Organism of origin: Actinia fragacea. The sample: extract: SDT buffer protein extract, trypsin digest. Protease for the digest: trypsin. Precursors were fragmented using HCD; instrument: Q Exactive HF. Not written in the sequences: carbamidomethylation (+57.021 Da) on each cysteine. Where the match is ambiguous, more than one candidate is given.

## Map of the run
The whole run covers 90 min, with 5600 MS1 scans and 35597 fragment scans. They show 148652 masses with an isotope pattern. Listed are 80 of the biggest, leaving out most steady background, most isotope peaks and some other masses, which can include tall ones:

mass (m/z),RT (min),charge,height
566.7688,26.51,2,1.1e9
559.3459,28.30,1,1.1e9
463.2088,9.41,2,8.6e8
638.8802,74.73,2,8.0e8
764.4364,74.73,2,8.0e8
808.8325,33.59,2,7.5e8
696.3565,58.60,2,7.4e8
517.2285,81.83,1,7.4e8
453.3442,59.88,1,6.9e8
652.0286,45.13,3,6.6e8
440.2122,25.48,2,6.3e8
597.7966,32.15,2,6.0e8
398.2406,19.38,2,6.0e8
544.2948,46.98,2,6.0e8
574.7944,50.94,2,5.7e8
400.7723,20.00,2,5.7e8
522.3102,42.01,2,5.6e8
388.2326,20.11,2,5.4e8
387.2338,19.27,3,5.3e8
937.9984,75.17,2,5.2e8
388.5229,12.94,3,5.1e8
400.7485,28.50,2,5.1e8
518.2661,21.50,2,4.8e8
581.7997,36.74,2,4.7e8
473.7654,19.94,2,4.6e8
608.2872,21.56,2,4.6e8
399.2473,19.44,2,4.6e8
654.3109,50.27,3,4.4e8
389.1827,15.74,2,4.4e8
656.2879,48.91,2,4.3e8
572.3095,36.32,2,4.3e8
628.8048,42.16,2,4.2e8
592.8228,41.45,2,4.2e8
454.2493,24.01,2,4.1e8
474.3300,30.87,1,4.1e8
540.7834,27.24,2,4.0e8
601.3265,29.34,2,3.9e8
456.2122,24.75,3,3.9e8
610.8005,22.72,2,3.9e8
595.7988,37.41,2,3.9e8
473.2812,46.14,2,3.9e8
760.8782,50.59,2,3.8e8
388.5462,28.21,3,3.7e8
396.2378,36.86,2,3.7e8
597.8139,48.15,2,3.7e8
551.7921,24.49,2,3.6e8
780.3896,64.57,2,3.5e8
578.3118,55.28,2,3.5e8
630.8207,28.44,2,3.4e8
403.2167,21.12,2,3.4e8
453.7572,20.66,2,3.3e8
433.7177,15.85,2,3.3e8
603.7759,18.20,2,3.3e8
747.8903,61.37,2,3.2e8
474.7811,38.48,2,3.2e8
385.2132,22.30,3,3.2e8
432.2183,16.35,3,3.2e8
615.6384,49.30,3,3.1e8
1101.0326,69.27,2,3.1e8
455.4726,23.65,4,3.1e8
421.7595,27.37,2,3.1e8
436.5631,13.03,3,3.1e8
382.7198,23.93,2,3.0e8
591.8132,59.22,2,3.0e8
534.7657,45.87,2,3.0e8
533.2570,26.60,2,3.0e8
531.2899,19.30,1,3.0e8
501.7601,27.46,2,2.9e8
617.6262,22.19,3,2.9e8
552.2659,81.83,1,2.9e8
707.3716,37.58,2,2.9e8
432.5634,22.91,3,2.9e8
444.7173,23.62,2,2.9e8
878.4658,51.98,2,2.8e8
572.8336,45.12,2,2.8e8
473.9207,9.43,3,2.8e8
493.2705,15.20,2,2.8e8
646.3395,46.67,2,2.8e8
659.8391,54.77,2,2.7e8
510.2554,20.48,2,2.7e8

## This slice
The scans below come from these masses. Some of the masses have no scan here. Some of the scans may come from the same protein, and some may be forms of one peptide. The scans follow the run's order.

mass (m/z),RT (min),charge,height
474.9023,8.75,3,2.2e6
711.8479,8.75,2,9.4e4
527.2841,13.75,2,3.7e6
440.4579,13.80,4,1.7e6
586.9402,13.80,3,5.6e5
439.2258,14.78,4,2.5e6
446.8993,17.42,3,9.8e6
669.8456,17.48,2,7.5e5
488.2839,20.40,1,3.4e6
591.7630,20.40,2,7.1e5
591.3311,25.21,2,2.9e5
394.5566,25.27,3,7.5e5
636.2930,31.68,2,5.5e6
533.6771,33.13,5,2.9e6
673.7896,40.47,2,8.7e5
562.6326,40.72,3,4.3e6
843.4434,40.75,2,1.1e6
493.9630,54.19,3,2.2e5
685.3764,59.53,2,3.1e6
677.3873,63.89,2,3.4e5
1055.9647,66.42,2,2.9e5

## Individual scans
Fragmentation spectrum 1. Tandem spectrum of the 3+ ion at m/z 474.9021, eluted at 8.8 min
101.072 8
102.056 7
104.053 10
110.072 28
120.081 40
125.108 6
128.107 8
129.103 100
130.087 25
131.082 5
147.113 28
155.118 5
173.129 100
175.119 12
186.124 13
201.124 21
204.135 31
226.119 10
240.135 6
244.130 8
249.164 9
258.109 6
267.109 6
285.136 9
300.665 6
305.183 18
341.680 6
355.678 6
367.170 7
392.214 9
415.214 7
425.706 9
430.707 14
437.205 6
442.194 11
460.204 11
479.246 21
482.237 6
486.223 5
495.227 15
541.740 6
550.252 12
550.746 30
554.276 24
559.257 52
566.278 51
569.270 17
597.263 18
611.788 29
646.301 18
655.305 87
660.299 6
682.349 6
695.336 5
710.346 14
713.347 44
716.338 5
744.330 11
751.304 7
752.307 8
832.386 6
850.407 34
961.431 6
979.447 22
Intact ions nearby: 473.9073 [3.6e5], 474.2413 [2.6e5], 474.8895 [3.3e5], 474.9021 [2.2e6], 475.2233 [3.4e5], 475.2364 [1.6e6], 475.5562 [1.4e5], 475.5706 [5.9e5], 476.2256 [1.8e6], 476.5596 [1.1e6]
Fragment assignments: E immonium at 102.056 | H immonium at 110.072 | F immonium at 120.081 | y1-H2O at 129.103 | y1-NH3 at 130.087 | y1 at 147.113 | a2 at 173.129 | y2-H2O at 186.124 | b2 at 201.124 | y2 at 204.135 | internal DK at 244.130 | internal EH at 267.109 | internal HF at 285.136 | y3 at 305.183 | b6(2+) at 355.678 | y4 at 392.214 | y8(2+) at 425.706 | y12(3+) at 437.205 | internal SDKE at 460.204 | y5 at 479.246 | y10(2+) at 554.276 | y6 at 566.278 | y11(2+) at 611.788 | y12-H2O(2+) at 646.301 | y12(2+) at 655.305 | a6 at 682.349 | y7-H2O at 695.336 | b6 at 710.346 | y7 at 713.347 | y8 at 850.407 | y9-H2O at 961.431 | y9 at 979.447
Match: LSDKEHFSSSTGK
Reliability: very high, 99%
Source protein: Reticulocalbin-3 (LOC116295844, A0A6P8HWB0, Actinia tenebrosa)

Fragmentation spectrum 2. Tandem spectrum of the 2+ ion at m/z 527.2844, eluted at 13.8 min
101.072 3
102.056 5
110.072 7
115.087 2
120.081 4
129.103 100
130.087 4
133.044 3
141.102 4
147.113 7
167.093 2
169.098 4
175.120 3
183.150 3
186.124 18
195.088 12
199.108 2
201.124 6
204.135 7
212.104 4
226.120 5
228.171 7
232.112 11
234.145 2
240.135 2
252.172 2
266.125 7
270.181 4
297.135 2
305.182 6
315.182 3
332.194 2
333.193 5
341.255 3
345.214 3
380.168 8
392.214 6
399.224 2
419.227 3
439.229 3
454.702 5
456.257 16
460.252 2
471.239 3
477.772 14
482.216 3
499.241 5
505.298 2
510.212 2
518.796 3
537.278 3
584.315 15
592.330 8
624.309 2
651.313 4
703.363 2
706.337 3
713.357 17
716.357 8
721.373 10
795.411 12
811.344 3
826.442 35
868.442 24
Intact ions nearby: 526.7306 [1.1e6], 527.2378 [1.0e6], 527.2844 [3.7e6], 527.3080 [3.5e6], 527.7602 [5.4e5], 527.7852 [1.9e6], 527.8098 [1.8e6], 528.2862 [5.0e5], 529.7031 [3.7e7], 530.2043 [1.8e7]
Fragment assignments: E immonium at 102.056 | F immonium at 120.081 | y1-H2O at 129.103 | y1-NH3 at 130.087 | y1 at 147.113 | b2-NH3 at 169.098 | b2 at 186.124 | y2 at 204.135 | y3 at 305.182 | b3-H2O at 315.182 | b3 at 333.193 | y4 at 392.214 | y5 at 505.298 | y6 at 592.330 | y7-H2O at 703.363 | y7 at 721.373 | y8 at 868.442
Match: GKFESLSTGK
Reliability: very high, 99%
Source protein: Uncharacterized protein LOC116305862 (LOC116305862, A0A6P8IX77, Actinia tenebrosa)

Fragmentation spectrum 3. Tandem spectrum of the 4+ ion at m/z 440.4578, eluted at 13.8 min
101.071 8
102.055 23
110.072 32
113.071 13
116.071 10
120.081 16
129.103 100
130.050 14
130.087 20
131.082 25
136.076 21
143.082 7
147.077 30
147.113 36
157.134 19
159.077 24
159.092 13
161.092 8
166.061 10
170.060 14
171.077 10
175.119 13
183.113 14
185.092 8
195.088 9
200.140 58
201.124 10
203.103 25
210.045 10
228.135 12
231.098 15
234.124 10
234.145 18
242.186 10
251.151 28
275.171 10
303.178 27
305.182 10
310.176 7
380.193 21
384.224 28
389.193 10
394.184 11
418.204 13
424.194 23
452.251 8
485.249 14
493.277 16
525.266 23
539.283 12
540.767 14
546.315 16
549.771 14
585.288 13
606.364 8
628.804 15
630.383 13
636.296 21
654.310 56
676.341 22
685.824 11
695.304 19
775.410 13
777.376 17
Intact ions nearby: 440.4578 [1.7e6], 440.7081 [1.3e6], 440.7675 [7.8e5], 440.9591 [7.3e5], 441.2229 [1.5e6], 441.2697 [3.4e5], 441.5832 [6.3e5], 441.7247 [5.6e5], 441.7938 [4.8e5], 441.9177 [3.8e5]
Fragment assignments: E immonium at 102.055 | H immonium at 110.072 | F immonium at 120.081 | y1-H2O at 129.103 | y1-NH3 at 130.087 | a2 at 131.082 | y1 at 147.113 | b2 at 159.077 | y2 at 234.145 | y3 at 305.182 | y4 at 452.251 | y9(2+) at 485.249 | y5 at 539.283 | y10-H2O(2+) at 540.767 | y10(2+) at 549.771 | y11(2+) at 585.288 | y12(2+) at 628.804 | y6 at 676.341 | y13(2+) at 685.824 | y7 at 775.410
Match: ASTENSAEGHVHSFASK
Reliability: very high, 99%
Source protein: Dual adapter for phosphotyrosine and 3-phosphotyrosine and 3-phosphoinositide-like isoform X1 (LOC116299116, A0A6P8I8N8, Actinia tenebrosa)

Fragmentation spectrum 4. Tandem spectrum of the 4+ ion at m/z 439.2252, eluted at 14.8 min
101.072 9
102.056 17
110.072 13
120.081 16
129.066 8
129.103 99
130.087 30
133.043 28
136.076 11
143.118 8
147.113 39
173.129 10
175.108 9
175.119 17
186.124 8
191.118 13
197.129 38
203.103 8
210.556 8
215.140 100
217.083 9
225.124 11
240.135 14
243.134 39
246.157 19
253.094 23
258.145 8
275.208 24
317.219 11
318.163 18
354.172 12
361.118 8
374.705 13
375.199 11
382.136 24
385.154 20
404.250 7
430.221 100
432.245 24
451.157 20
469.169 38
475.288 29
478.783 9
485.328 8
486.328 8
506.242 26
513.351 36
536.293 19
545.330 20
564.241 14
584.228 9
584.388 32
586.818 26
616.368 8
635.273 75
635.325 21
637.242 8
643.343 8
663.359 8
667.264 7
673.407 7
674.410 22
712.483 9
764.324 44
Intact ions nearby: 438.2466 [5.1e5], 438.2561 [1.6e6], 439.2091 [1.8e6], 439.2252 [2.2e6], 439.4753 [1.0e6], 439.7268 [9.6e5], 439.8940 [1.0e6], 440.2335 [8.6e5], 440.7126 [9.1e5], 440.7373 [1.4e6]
Fragment assignments: E immonium at 102.056 | H immonium at 110.072 | y1-H2O at 129.103 | y1-NH3 at 130.087 | y1 at 147.113 | b2 at 253.094 | b3 at 382.136 | b4-H2O at 451.157 | b4 at 469.169 | y8(2+) at 478.783 | y4 at 513.351 | y9(2+) at 536.293 | b5-H2O at 564.241 | y5 at 584.388 | y10(2+) at 586.818 | y6 at 712.483
Match: DHESITDDEKAPLRK
Reliability: very high, 99%
Source protein: Sodium/calcium exchanger NCL1-like isoform X1 (LOC116296137, A0A6P8I4W2, Actinia tenebrosa)

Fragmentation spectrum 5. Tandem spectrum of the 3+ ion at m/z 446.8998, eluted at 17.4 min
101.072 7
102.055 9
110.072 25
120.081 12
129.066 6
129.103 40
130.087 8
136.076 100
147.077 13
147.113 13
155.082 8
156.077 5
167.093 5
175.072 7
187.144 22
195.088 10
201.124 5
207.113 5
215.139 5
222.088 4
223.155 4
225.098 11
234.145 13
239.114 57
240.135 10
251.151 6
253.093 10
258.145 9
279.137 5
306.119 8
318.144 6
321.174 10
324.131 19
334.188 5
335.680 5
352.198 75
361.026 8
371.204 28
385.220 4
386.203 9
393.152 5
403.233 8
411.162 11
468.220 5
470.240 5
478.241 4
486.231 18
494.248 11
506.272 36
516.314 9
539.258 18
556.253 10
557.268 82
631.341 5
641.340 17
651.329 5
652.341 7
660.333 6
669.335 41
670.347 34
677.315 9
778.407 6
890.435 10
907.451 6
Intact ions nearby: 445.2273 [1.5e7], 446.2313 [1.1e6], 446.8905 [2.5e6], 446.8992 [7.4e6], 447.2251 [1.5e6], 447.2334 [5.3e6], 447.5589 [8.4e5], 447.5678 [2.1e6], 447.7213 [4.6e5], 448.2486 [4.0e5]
Fragment assignments: H immonium at 110.072 | y1-H2O at 129.103 | y1-NH3 at 130.087 | Y immonium at 136.076 | y1 at 147.113 | internal PG at 155.082 | internal HL-CO at 223.155 | internal HS at 225.098 | y2 at 234.145 | b2 at 239.114 | internal HL at 251.151 | internal DH at 253.093 | y5(2+) at 279.137 | internal PGY at 318.144 | internal ADH at 324.131 | b3-H2O at 334.188 | y6(2+) at 335.680 | b3 at 352.198 | y3 at 371.204 | internal ADHS at 411.162 | y4-H2O at 468.220 | y4 at 486.231 | y9(2+) at 494.248 | b5 at 506.272 | y5-H2O at 539.258 | y5 at 557.268 | a6 at 641.340 | b6-H2O at 651.329 | y6-H2O at 652.341 | b6 at 669.335 | y6 at 670.347 | y8 at 890.435
Match: THLPGYIADHSK
Reliability: very high, 99%
Source protein: Peroxiredoxin-5 (LOC116306146, A0A6P8J1R1, Actinia tenebrosa)

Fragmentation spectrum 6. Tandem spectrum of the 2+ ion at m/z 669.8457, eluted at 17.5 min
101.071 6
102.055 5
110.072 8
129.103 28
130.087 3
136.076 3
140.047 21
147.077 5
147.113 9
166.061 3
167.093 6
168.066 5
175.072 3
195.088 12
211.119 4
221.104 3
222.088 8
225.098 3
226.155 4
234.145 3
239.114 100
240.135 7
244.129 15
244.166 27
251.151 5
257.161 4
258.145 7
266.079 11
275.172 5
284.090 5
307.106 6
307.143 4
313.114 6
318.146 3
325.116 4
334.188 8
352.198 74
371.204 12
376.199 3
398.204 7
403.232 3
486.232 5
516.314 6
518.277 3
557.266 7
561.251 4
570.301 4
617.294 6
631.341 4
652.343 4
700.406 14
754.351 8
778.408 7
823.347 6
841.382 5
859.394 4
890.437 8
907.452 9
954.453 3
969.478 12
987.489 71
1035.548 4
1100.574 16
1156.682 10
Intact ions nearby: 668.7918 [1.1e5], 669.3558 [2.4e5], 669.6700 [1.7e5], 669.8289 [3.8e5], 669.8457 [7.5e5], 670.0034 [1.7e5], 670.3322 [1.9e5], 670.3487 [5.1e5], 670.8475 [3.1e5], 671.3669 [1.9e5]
Same neutral mass as scan 5, in a different charge state and at about the same time. The peaks in common include scan 5's b2, b3, y1, y2, y3, y4, y5 and y8.
Fragment assignments: H immonium at 110.072 | y1-H2O at 129.103 | y1-NH3 at 130.087 | Y immonium at 136.076 | y1 at 147.113 | a2 at 211.119 | b2-H2O at 221.104 | internal HS at 225.098 | y2 at 234.145 | b2 at 239.114 | internal HL at 251.151 | internal PGY at 318.146 | b3-H2O at 334.188 | b3 at 352.198 | y3 at 371.204 | y4 at 486.232 | y5 at 557.266 | internal PGYIAD at 617.294 | y6-H2O at 652.343 | y8 at 890.437 | y9-H2O at 969.478 | y9 at 987.489 | y10 at 1100.574
Match: THLPGYIADHSK
Reliability: very high, 99%
Source protein: Peroxiredoxin-5 (LOC116306146, A0A6P8J1R1, Actinia tenebrosa)

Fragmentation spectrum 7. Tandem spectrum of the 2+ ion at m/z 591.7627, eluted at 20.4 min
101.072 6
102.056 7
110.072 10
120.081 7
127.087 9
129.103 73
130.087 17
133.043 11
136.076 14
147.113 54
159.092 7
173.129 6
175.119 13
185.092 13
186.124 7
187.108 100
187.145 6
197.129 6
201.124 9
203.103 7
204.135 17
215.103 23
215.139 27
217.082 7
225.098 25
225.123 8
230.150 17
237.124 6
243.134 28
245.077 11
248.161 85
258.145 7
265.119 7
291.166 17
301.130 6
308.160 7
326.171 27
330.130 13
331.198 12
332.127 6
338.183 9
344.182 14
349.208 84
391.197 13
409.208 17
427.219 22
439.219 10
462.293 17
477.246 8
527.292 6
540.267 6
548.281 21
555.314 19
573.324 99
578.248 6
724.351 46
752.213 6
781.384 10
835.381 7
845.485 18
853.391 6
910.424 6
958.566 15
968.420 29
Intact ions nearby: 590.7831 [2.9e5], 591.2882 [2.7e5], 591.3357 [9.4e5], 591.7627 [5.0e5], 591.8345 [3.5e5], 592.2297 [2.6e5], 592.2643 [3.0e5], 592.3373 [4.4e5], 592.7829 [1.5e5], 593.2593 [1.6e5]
Fragment assignments: E immonium at 102.056 | y1-H2O at 129.103 | y1-NH3 at 130.087 | Y immonium at 136.076 | y1 at 147.113 | a2 at 187.108 | b2 at 215.103 | y2-H2O at 258.145 | b3 at 330.130 | y3 at 439.219 | y4 at 540.267 | internal PSTYE at 578.248 | y6 at 724.351 | y7-H2O at 835.381 | y7 at 853.391 | y8 at 968.420
Match: DVDEPSTYEK
Reliability: very high, 99%
Source protein: Dual adapter for phosphotyrosine and 3-phosphotyrosine and 3-phosphoinositide-like isoform X1 (LOC116299116, A0A6P8I8N8, Actinia tenebrosa)

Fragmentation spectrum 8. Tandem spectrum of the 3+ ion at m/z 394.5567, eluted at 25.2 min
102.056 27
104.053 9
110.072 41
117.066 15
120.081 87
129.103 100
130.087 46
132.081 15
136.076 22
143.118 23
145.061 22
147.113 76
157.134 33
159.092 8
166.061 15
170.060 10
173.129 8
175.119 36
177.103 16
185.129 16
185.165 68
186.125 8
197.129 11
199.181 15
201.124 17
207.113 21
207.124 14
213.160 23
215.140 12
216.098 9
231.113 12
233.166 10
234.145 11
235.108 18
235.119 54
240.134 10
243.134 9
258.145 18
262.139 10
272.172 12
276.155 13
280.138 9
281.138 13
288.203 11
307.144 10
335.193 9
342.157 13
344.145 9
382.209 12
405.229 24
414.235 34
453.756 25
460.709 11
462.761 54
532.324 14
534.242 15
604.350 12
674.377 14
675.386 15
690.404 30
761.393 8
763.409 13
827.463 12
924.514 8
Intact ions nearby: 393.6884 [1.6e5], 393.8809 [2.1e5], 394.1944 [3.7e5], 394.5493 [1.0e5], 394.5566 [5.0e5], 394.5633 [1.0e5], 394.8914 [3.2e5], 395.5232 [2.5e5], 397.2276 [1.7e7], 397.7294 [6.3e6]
Fragment assignments: E immonium at 102.056 | H immonium at 110.072 | a2 at 117.066 | y1-H2O at 129.103 | y1-NH3 at 130.087 | b2 at 145.061 | y1 at 147.113 | b3-H2O at 240.134 | b3 at 258.145 | y2 at 276.155 | y7-H2O(2+) at 405.229 | y7(2+) at 414.235 | b9(2+) at 453.756 | y8(2+) at 462.761 | y6 at 690.404 | y7 at 827.463 | y8 at 924.514
Match: SGIPHTSILEK
Reliability: very high, 99%
Source protein: Uncharacterized protein LOC116294035 (LOC116294035, A0A6P8HQN2, Actinia tenebrosa)

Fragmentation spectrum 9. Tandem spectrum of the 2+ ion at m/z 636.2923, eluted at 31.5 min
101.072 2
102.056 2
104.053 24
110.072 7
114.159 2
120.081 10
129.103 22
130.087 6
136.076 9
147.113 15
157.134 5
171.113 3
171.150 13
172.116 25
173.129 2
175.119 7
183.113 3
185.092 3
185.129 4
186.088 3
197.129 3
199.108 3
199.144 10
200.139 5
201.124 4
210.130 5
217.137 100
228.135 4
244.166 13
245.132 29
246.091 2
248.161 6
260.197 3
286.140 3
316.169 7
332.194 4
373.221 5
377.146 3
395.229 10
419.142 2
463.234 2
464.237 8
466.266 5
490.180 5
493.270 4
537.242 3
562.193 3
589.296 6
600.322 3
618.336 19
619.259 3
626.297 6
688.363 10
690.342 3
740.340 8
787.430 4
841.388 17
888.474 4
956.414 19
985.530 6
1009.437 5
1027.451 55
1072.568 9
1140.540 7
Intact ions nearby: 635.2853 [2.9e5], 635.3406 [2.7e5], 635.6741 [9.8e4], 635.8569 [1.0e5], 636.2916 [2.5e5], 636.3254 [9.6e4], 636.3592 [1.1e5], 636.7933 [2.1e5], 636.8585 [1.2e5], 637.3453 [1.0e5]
Fragment assignments: M immonium at 104.053 | F immonium at 120.081 | y1-H2O at 129.103 | y1-NH3 at 130.087 | y1 at 147.113 | internal LA-CO at 157.134 | internal LA at 185.129 | a2 at 217.137 | b2 at 245.132 | y2 at 248.161 | b3 at 316.169 | y3 at 395.229 | y4 at 466.266 | y5 at 626.297 | y6 at 740.340 | y7 at 841.388 | y8 at 956.414 | y9-H2O at 1009.437 | y9 at 1027.451 | y10 at 1140.540
Match: MLADTNCAFTK
Reliability: very high, 99%
Source protein: Peroxiredoxin-5 (LOC116306146, A0A6P8J1R1, Actinia tenebrosa)

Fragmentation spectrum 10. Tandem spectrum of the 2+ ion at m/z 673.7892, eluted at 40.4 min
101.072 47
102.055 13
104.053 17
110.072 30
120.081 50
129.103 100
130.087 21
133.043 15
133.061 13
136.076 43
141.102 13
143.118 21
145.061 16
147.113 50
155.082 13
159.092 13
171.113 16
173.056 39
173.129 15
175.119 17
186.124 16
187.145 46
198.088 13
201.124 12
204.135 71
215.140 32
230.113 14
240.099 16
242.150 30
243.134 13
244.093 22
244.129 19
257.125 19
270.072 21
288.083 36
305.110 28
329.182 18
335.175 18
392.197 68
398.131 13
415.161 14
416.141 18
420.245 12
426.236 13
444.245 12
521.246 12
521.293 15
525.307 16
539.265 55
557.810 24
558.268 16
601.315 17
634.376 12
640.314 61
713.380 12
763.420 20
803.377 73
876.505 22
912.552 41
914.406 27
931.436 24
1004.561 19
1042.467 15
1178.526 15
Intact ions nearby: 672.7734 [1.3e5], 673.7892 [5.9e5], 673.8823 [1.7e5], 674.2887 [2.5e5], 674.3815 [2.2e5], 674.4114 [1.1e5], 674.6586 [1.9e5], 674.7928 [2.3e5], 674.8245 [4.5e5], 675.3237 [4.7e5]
Fragment assignments: Q immonium at 101.072 | M immonium at 104.053 | F immonium at 120.081 | y1-H2O at 129.103 | y1-NH3 at 130.087 | Y immonium at 136.076 | a2 at 145.061 | y1 at 147.113 | b2 at 173.056 | y2-H2O at 186.124 | y2 at 204.135 | internal DQ at 244.093 | internal QQ at 257.125 | b3-H2O at 270.072 | b3 at 288.083 | y3 at 335.175 | y4 at 392.197 | b4-H2O at 398.131 | b4 at 416.141 | y9-H2O(2+) at 521.246 | y5 at 539.265 | y6 at 640.314 | y7 at 803.377 | y8-NH3 at 914.406 | y8 at 931.436 | y9-NH3 at 1042.467
Match: DGDQQYTFGMGK
Reliability: very high, 99%
Source protein: Dual adapter for phosphotyrosine and 3-phosphotyrosine and 3-phosphoinositide-like isoform X1 (LOC116299116, A0A6P8I8N8, Actinia tenebrosa)
Further peaks fit a co-eluting peptide: TLQQLELTTATK, 2+, precursor 673.88. Ions: b2 at 215.140 | y4 at 420.245 | y5 at 521.293 | y6 at 634.376 | b6 at 713.380 | y7 at 763.420 | y8 at 876.505 | y9 at 1004.561

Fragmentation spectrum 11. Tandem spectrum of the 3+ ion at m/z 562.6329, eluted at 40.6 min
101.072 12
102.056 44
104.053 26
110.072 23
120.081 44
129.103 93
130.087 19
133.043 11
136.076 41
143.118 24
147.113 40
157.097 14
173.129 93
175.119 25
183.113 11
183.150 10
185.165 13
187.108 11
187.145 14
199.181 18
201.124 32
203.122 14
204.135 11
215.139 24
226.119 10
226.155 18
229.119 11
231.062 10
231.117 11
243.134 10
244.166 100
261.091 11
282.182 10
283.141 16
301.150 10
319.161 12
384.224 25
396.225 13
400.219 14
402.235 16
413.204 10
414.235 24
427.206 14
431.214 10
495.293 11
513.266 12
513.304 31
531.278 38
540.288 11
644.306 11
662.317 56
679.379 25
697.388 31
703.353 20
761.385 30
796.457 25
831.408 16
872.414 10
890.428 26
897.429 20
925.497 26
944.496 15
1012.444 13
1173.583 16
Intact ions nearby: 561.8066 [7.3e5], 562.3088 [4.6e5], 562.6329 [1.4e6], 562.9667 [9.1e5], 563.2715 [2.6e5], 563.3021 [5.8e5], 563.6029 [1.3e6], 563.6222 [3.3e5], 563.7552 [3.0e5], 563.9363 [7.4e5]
Fragment assignments: E immonium at 102.056 | M immonium at 104.053 | a2 at 129.103 | y1-NH3 at 130.087 | y1 at 147.113 | b2 at 157.097 | internal SV at 187.108 | internal VE-CO at 201.124 | internal VM-CO at 203.122 | y2-H2O at 226.155 | internal VE at 229.119 | internal VM at 231.117 | y2 at 244.166 | internal ME at 261.091 | internal GDK at 301.150 | y4-H2O at 384.224 | b4 at 400.219 | y4 at 402.235 | internal PSVE at 413.204 | internal GDKL at 414.235 | b5-H2O at 495.293 | y5-H2O at 513.266 | b5 at 513.304 | y5 at 531.278 | y6-H2O at 644.306 | y6 at 662.317 | b7-H2O at 679.379 | b7 at 697.388 | y7 at 761.385 | b8 at 796.457 | y8-H2O at 872.414 | y8 at 890.428 | b9 at 925.497 | y11 at 1173.583
Match: VGDKLPSVEVMEGTPK
Reliability: very high, 99%
Source protein: Peroxiredoxin-5 (LOC116306146, A0A6P8J1R1, Actinia tenebrosa)

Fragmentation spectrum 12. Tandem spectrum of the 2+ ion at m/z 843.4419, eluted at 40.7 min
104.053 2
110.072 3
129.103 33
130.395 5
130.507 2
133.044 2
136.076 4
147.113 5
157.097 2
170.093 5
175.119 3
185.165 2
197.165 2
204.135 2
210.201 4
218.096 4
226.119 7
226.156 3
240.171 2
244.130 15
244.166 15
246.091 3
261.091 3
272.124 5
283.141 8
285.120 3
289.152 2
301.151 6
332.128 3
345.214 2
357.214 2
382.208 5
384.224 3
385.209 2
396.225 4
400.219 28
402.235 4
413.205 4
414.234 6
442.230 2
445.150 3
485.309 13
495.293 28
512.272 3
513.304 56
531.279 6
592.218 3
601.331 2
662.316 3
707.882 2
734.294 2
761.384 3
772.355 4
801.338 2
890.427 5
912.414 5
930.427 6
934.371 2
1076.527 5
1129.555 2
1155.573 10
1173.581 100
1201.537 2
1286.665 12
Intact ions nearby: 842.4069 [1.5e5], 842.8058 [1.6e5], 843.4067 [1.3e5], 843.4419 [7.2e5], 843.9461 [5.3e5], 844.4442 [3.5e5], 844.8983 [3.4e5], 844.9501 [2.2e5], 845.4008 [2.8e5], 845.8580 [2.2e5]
Same neutral mass as scan 11, at another charge and at about the same time. Recurring here: that scan's y1, y2, y4, y5, y6, y7, y8 and y11.
Fragment assignments: M immonium at 104.053 | a2 at 129.103 | y1 at 147.113 | b2 at 157.097 | y2-H2O at 226.156 | a3 at 244.130 | y2 at 244.166 | internal ME at 261.091 | b3 at 272.124 | internal GDK at 301.151 | y3 at 345.214 | internal DKL at 357.214 | b4-H2O at 382.208 | y4-H2O at 384.224 | y4-NH3 at 385.209 | b4 at 400.219 | y4 at 402.235 | internal PSVE at 413.205 | internal GDKL at 414.234 | a5 at 485.309 | b5-H2O at 495.293 | internal PSVEV at 512.272 | b5 at 513.304 | y5 at 531.279 | y6 at 662.316 | y13(2+) at 707.882 | y7 at 761.384 | y8 at 890.427 | y10 at 1076.527 | y11-H2O at 1155.573 | y11 at 1173.581 | y12 at 1286.665
Match: VGDKLPSVEVMEGTPK
Reliability: very high, 99%
Source protein: Peroxiredoxin-5 (LOC116306146, A0A6P8J1R1, Actinia tenebrosa)

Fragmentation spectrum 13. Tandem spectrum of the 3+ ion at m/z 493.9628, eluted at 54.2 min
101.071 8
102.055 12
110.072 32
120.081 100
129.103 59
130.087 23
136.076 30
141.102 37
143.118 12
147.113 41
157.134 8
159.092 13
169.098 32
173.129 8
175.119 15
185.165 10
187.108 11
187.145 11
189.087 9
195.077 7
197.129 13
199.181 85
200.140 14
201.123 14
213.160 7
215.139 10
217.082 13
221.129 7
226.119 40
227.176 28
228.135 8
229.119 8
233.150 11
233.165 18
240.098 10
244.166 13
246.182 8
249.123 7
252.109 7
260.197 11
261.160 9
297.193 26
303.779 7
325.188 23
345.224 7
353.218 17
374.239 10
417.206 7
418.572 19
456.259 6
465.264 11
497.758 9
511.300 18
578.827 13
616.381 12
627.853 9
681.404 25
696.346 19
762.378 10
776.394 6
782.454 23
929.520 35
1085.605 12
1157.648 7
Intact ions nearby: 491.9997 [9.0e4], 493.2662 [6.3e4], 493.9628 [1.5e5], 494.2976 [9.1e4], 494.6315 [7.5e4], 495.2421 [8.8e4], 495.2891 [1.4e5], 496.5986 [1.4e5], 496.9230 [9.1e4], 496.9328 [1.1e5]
Fragment assignments: H immonium at 110.072 | F immonium at 120.081 | y1-H2O at 129.103 | y1-NH3 at 130.087 | internal PA-CO at 141.102 | y1 at 147.113 | internal PA at 169.098 | a2 at 199.181 | internal NL-CO at 200.140 | internal FT-CO at 221.129 | internal PAG at 226.119 | b2 at 227.176 | internal NL at 228.135 | internal FT at 249.123 | internal HN at 252.109 | y2 at 260.197 | internal PAGV at 325.188 | y3 at 374.239 | y12(3+) at 418.572 | y8-H2O(2+) at 456.259 | y8(2+) at 465.264 | y4 at 511.300 | y11(2+) at 578.827 | y6 at 681.404 | y7 at 782.454 | y8 at 929.520 | y10 at 1085.605
Match: LLPAGVFTGLHNLK
Reliability: very high, 99%
Source protein: Leucine-rich repeat-containing protein 57-like (LOC116286551, A0A6P8H953, Actinia tenebrosa)

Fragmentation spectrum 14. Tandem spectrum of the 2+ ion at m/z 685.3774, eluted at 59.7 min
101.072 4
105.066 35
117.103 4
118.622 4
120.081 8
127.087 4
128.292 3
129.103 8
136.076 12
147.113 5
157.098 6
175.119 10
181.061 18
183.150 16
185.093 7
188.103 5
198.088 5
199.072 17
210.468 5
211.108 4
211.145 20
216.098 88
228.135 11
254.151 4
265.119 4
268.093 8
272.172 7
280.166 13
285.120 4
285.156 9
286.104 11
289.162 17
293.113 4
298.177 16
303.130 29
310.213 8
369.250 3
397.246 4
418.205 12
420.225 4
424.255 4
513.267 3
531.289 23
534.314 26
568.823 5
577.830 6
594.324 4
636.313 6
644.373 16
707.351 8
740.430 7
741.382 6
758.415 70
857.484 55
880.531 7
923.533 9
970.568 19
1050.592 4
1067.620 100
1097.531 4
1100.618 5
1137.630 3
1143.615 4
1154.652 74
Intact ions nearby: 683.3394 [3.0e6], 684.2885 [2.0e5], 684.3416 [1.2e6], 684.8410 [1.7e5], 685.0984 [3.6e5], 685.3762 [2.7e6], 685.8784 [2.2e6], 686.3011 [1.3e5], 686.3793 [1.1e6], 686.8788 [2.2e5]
Fragment assignments: no ion series assigned
Match: none found

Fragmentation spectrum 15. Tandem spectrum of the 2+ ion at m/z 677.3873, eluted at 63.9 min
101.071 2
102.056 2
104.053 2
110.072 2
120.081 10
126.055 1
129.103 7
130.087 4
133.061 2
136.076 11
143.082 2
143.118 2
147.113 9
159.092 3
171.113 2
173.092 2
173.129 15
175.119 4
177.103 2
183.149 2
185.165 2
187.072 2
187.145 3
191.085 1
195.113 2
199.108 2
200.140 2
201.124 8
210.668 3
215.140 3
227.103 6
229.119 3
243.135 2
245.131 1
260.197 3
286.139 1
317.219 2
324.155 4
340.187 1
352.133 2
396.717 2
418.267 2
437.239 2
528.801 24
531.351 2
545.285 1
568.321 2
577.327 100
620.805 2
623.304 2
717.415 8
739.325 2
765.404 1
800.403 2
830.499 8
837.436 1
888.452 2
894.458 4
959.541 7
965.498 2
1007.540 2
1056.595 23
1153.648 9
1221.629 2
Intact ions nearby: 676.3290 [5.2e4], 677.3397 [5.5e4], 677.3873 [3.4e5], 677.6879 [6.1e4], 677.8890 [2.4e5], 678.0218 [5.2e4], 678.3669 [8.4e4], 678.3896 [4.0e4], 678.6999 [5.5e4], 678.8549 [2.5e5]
Fragment assignments: E immonium at 102.056 | y1-H2O at 129.103 | y1-NH3 at 130.087 | internal IG-CO at 143.118 | y1 at 147.113 | internal IG at 171.113 | a2 at 173.129 | internal GE at 187.072 | internal LT-CO at 187.145 | internal PP at 195.113 | internal PE-CO at 199.108 | b2 at 201.124 | internal LT at 215.140 | internal PE at 227.103 | internal EI at 243.135 | y2 at 260.197 | y3 at 317.219 | internal PPE at 324.155 | internal PEI at 340.187 | y4 at 418.267 | internal LPPE at 437.239 | y10(2+) at 528.801 | y5 at 531.351 | y11-H2O(2+) at 568.321 | y11(2+) at 577.327 | internal PPEIGE at 623.304 | y7 at 717.415 | y8 at 830.499 | y9 at 959.541 | y10 at 1056.595 | y11 at 1153.648
Match: SLPPEIGELTGLK
Reliability: very high, 99%
Source protein: Leucine-rich repeat-containing protein 57-like (LOC116286551, A0A6P8H953, Actinia tenebrosa)

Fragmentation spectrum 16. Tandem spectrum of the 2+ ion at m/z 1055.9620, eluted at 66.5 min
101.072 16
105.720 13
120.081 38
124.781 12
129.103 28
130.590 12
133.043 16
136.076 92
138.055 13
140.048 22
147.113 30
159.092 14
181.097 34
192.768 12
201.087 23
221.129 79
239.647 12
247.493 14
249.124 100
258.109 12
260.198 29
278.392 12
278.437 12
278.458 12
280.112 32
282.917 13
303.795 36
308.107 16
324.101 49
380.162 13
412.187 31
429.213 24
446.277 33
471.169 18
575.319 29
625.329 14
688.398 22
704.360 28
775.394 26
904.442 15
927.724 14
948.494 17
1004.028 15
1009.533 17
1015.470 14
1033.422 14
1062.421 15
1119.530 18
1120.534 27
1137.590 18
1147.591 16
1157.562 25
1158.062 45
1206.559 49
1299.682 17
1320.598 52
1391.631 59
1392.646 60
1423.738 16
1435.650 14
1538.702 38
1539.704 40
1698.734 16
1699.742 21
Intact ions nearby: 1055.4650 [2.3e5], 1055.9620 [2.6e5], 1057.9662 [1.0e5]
Fragment assignments: Q immonium at 101.072 | F immonium at 120.081 | y1-H2O at 129.103 | C(cam) immonium at 133.043 | Y immonium at 136.076 | y1 at 147.113 | W immonium at 159.092 | internal EA at 201.087 | a2 at 221.129 | b2 at 249.124 | internal QE at 258.109 | y2 at 260.198 | internal CF-CO at 280.112 | internal CF at 308.107 | internal YC at 324.101 | b3 at 412.187 | internal EWI at 429.213 | y3 at 446.277 | internal FYC at 471.169 | y4 at 575.319 | y5 at 704.360 | y6 at 775.394 | y7 at 904.442 | y8-NH3 at 1015.470 | y9 at 1119.530 | y9+i at 1120.534 | y10 at 1206.559 | y11 at 1320.598 | y12 at 1391.631 | y12+i at 1392.646 | y13 at 1538.702 | y13+i at 1539.704 | y14 at 1698.734 | y14+i at 1699.742
Match: TFYCFANSSQEAEEWIK picked at isotope +1
Reliability: moderate, 70%
Alternative assignments: TFYCFAN[Deamidated]SSQEAEEWIK, very low, 5%; none of these, very low, 25%
Deamidation and a 13C precursor both add about 1 Da.
Source protein: Dual adapter for phosphotyrosine and 3-phosphotyrosine and 3-phosphoinositide-like isoform X1 (LOC116299116, A0A6P8I8N8, Actinia tenebrosa), if the peptide is right

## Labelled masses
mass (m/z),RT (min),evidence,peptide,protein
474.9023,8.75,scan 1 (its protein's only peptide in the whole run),LSDKEHFSSSTGK,Reticulocalbin-3 (A0A6P8HWB0) (rests on one peptide)
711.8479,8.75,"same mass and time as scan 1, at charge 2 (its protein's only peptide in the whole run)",LSDKEHFSSSTGK,Reticulocalbin-3 (A0A6P8HWB0) (rests on one peptide)
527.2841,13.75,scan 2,GKFESLSTGK,Uncharacterized protein LOC116305862 (A0A6P8IX77)
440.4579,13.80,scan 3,ASTENSAEGHVHSFASK,Dual adapter for phosphotyrosine and 3-phosphotyrosine and 3-phosphoinositide-like isoform X1 (A0A6P8I8N8)
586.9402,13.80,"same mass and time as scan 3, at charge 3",ASTENSAEGHVHSFASK,Dual adapter for phosphotyrosine and 3-phosphotyrosine and 3-phosphoinositide-like isoform X1 (A0A6P8I8N8)
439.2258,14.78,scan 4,DHESITDDEKAPLRK,Sodium/calcium exchanger NCL1-like isoform X1 (A0A6P8I4W2)
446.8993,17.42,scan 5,THLPGYIADHSK,Peroxiredoxin-5 (A0A6P8J1R1)
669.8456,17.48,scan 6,THLPGYIADHSK,Peroxiredoxin-5 (A0A6P8J1R1)
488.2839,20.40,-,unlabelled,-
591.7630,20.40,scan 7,DVDEPSTYEK,Dual adapter for phosphotyrosine and 3-phosphotyrosine and 3-phosphoinositide-like isoform X1 (A0A6P8I8N8)
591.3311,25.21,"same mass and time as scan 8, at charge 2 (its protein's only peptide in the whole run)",SGIPHTSILEK,Uncharacterized protein LOC116294035 (A0A6P8HQN2) (rests on one peptide)
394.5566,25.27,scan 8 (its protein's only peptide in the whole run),SGIPHTSILEK,Uncharacterized protein LOC116294035 (A0A6P8HQN2) (rests on one peptide)
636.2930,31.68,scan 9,MLADTNCAFTK,Peroxiredoxin-5 (A0A6P8J1R1)
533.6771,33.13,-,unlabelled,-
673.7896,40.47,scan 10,DGDQQYTFGMGK,Dual adapter for phosphotyrosine and 3-phosphotyrosine and 3-phosphoinositide-like isoform X1 (A0A6P8I8N8)
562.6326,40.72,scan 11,VGDKLPSVEVMEGTPK,Peroxiredoxin-5 (A0A6P8J1R1)
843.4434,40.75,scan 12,VGDKLPSVEVMEGTPK,Peroxiredoxin-5 (A0A6P8J1R1)
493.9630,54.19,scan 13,LLPAGVFTGLHNLK,Leucine-rich repeat-containing protein 57-like (A0A6P8H953)
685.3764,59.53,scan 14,unlabelled,-
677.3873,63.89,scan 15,SLPPEIGELTGLK,Leucine-rich repeat-containing protein 57-like (A0A6P8H953)
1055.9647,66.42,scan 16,TFYCFANSSQEAEEWIK picked at isotope +1 (uncertain),"Dual adapter for phosphotyrosine and 3-phosphotyrosine and 3-phosphoinositide-like isoform X1 (A0A6P8I8N8), if the peptide is right"

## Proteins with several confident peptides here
- Scans 3, 7 and 10: 3 peptides of Dual adapter for phosphotyrosine and 3-phosphotyrosine and 3-phosphoinositide-like isoform X1 (LOC116299116, A0A6P8I8N8, Actinia tenebrosa). These scans cover residues 68-79, 113-122 and 134-150 of its 256 residues. Scan 16 may belong here too.
- Scans 5, 6, 9, 11 and 12: 3 peptides of Peroxiredoxin-5 (LOC116306146, A0A6P8J1R1, Actinia tenebrosa). These scans cover residues 38-53, 83-94 and 129-139 of its 192 residues.
- Scans 13 and 15: 2 peptides of Leucine-rich repeat-containing protein 57-like (LOC116286551, A0A6P8H953, Actinia tenebrosa). These scans cover residues 51-63 and 97-110 of its 238 residues.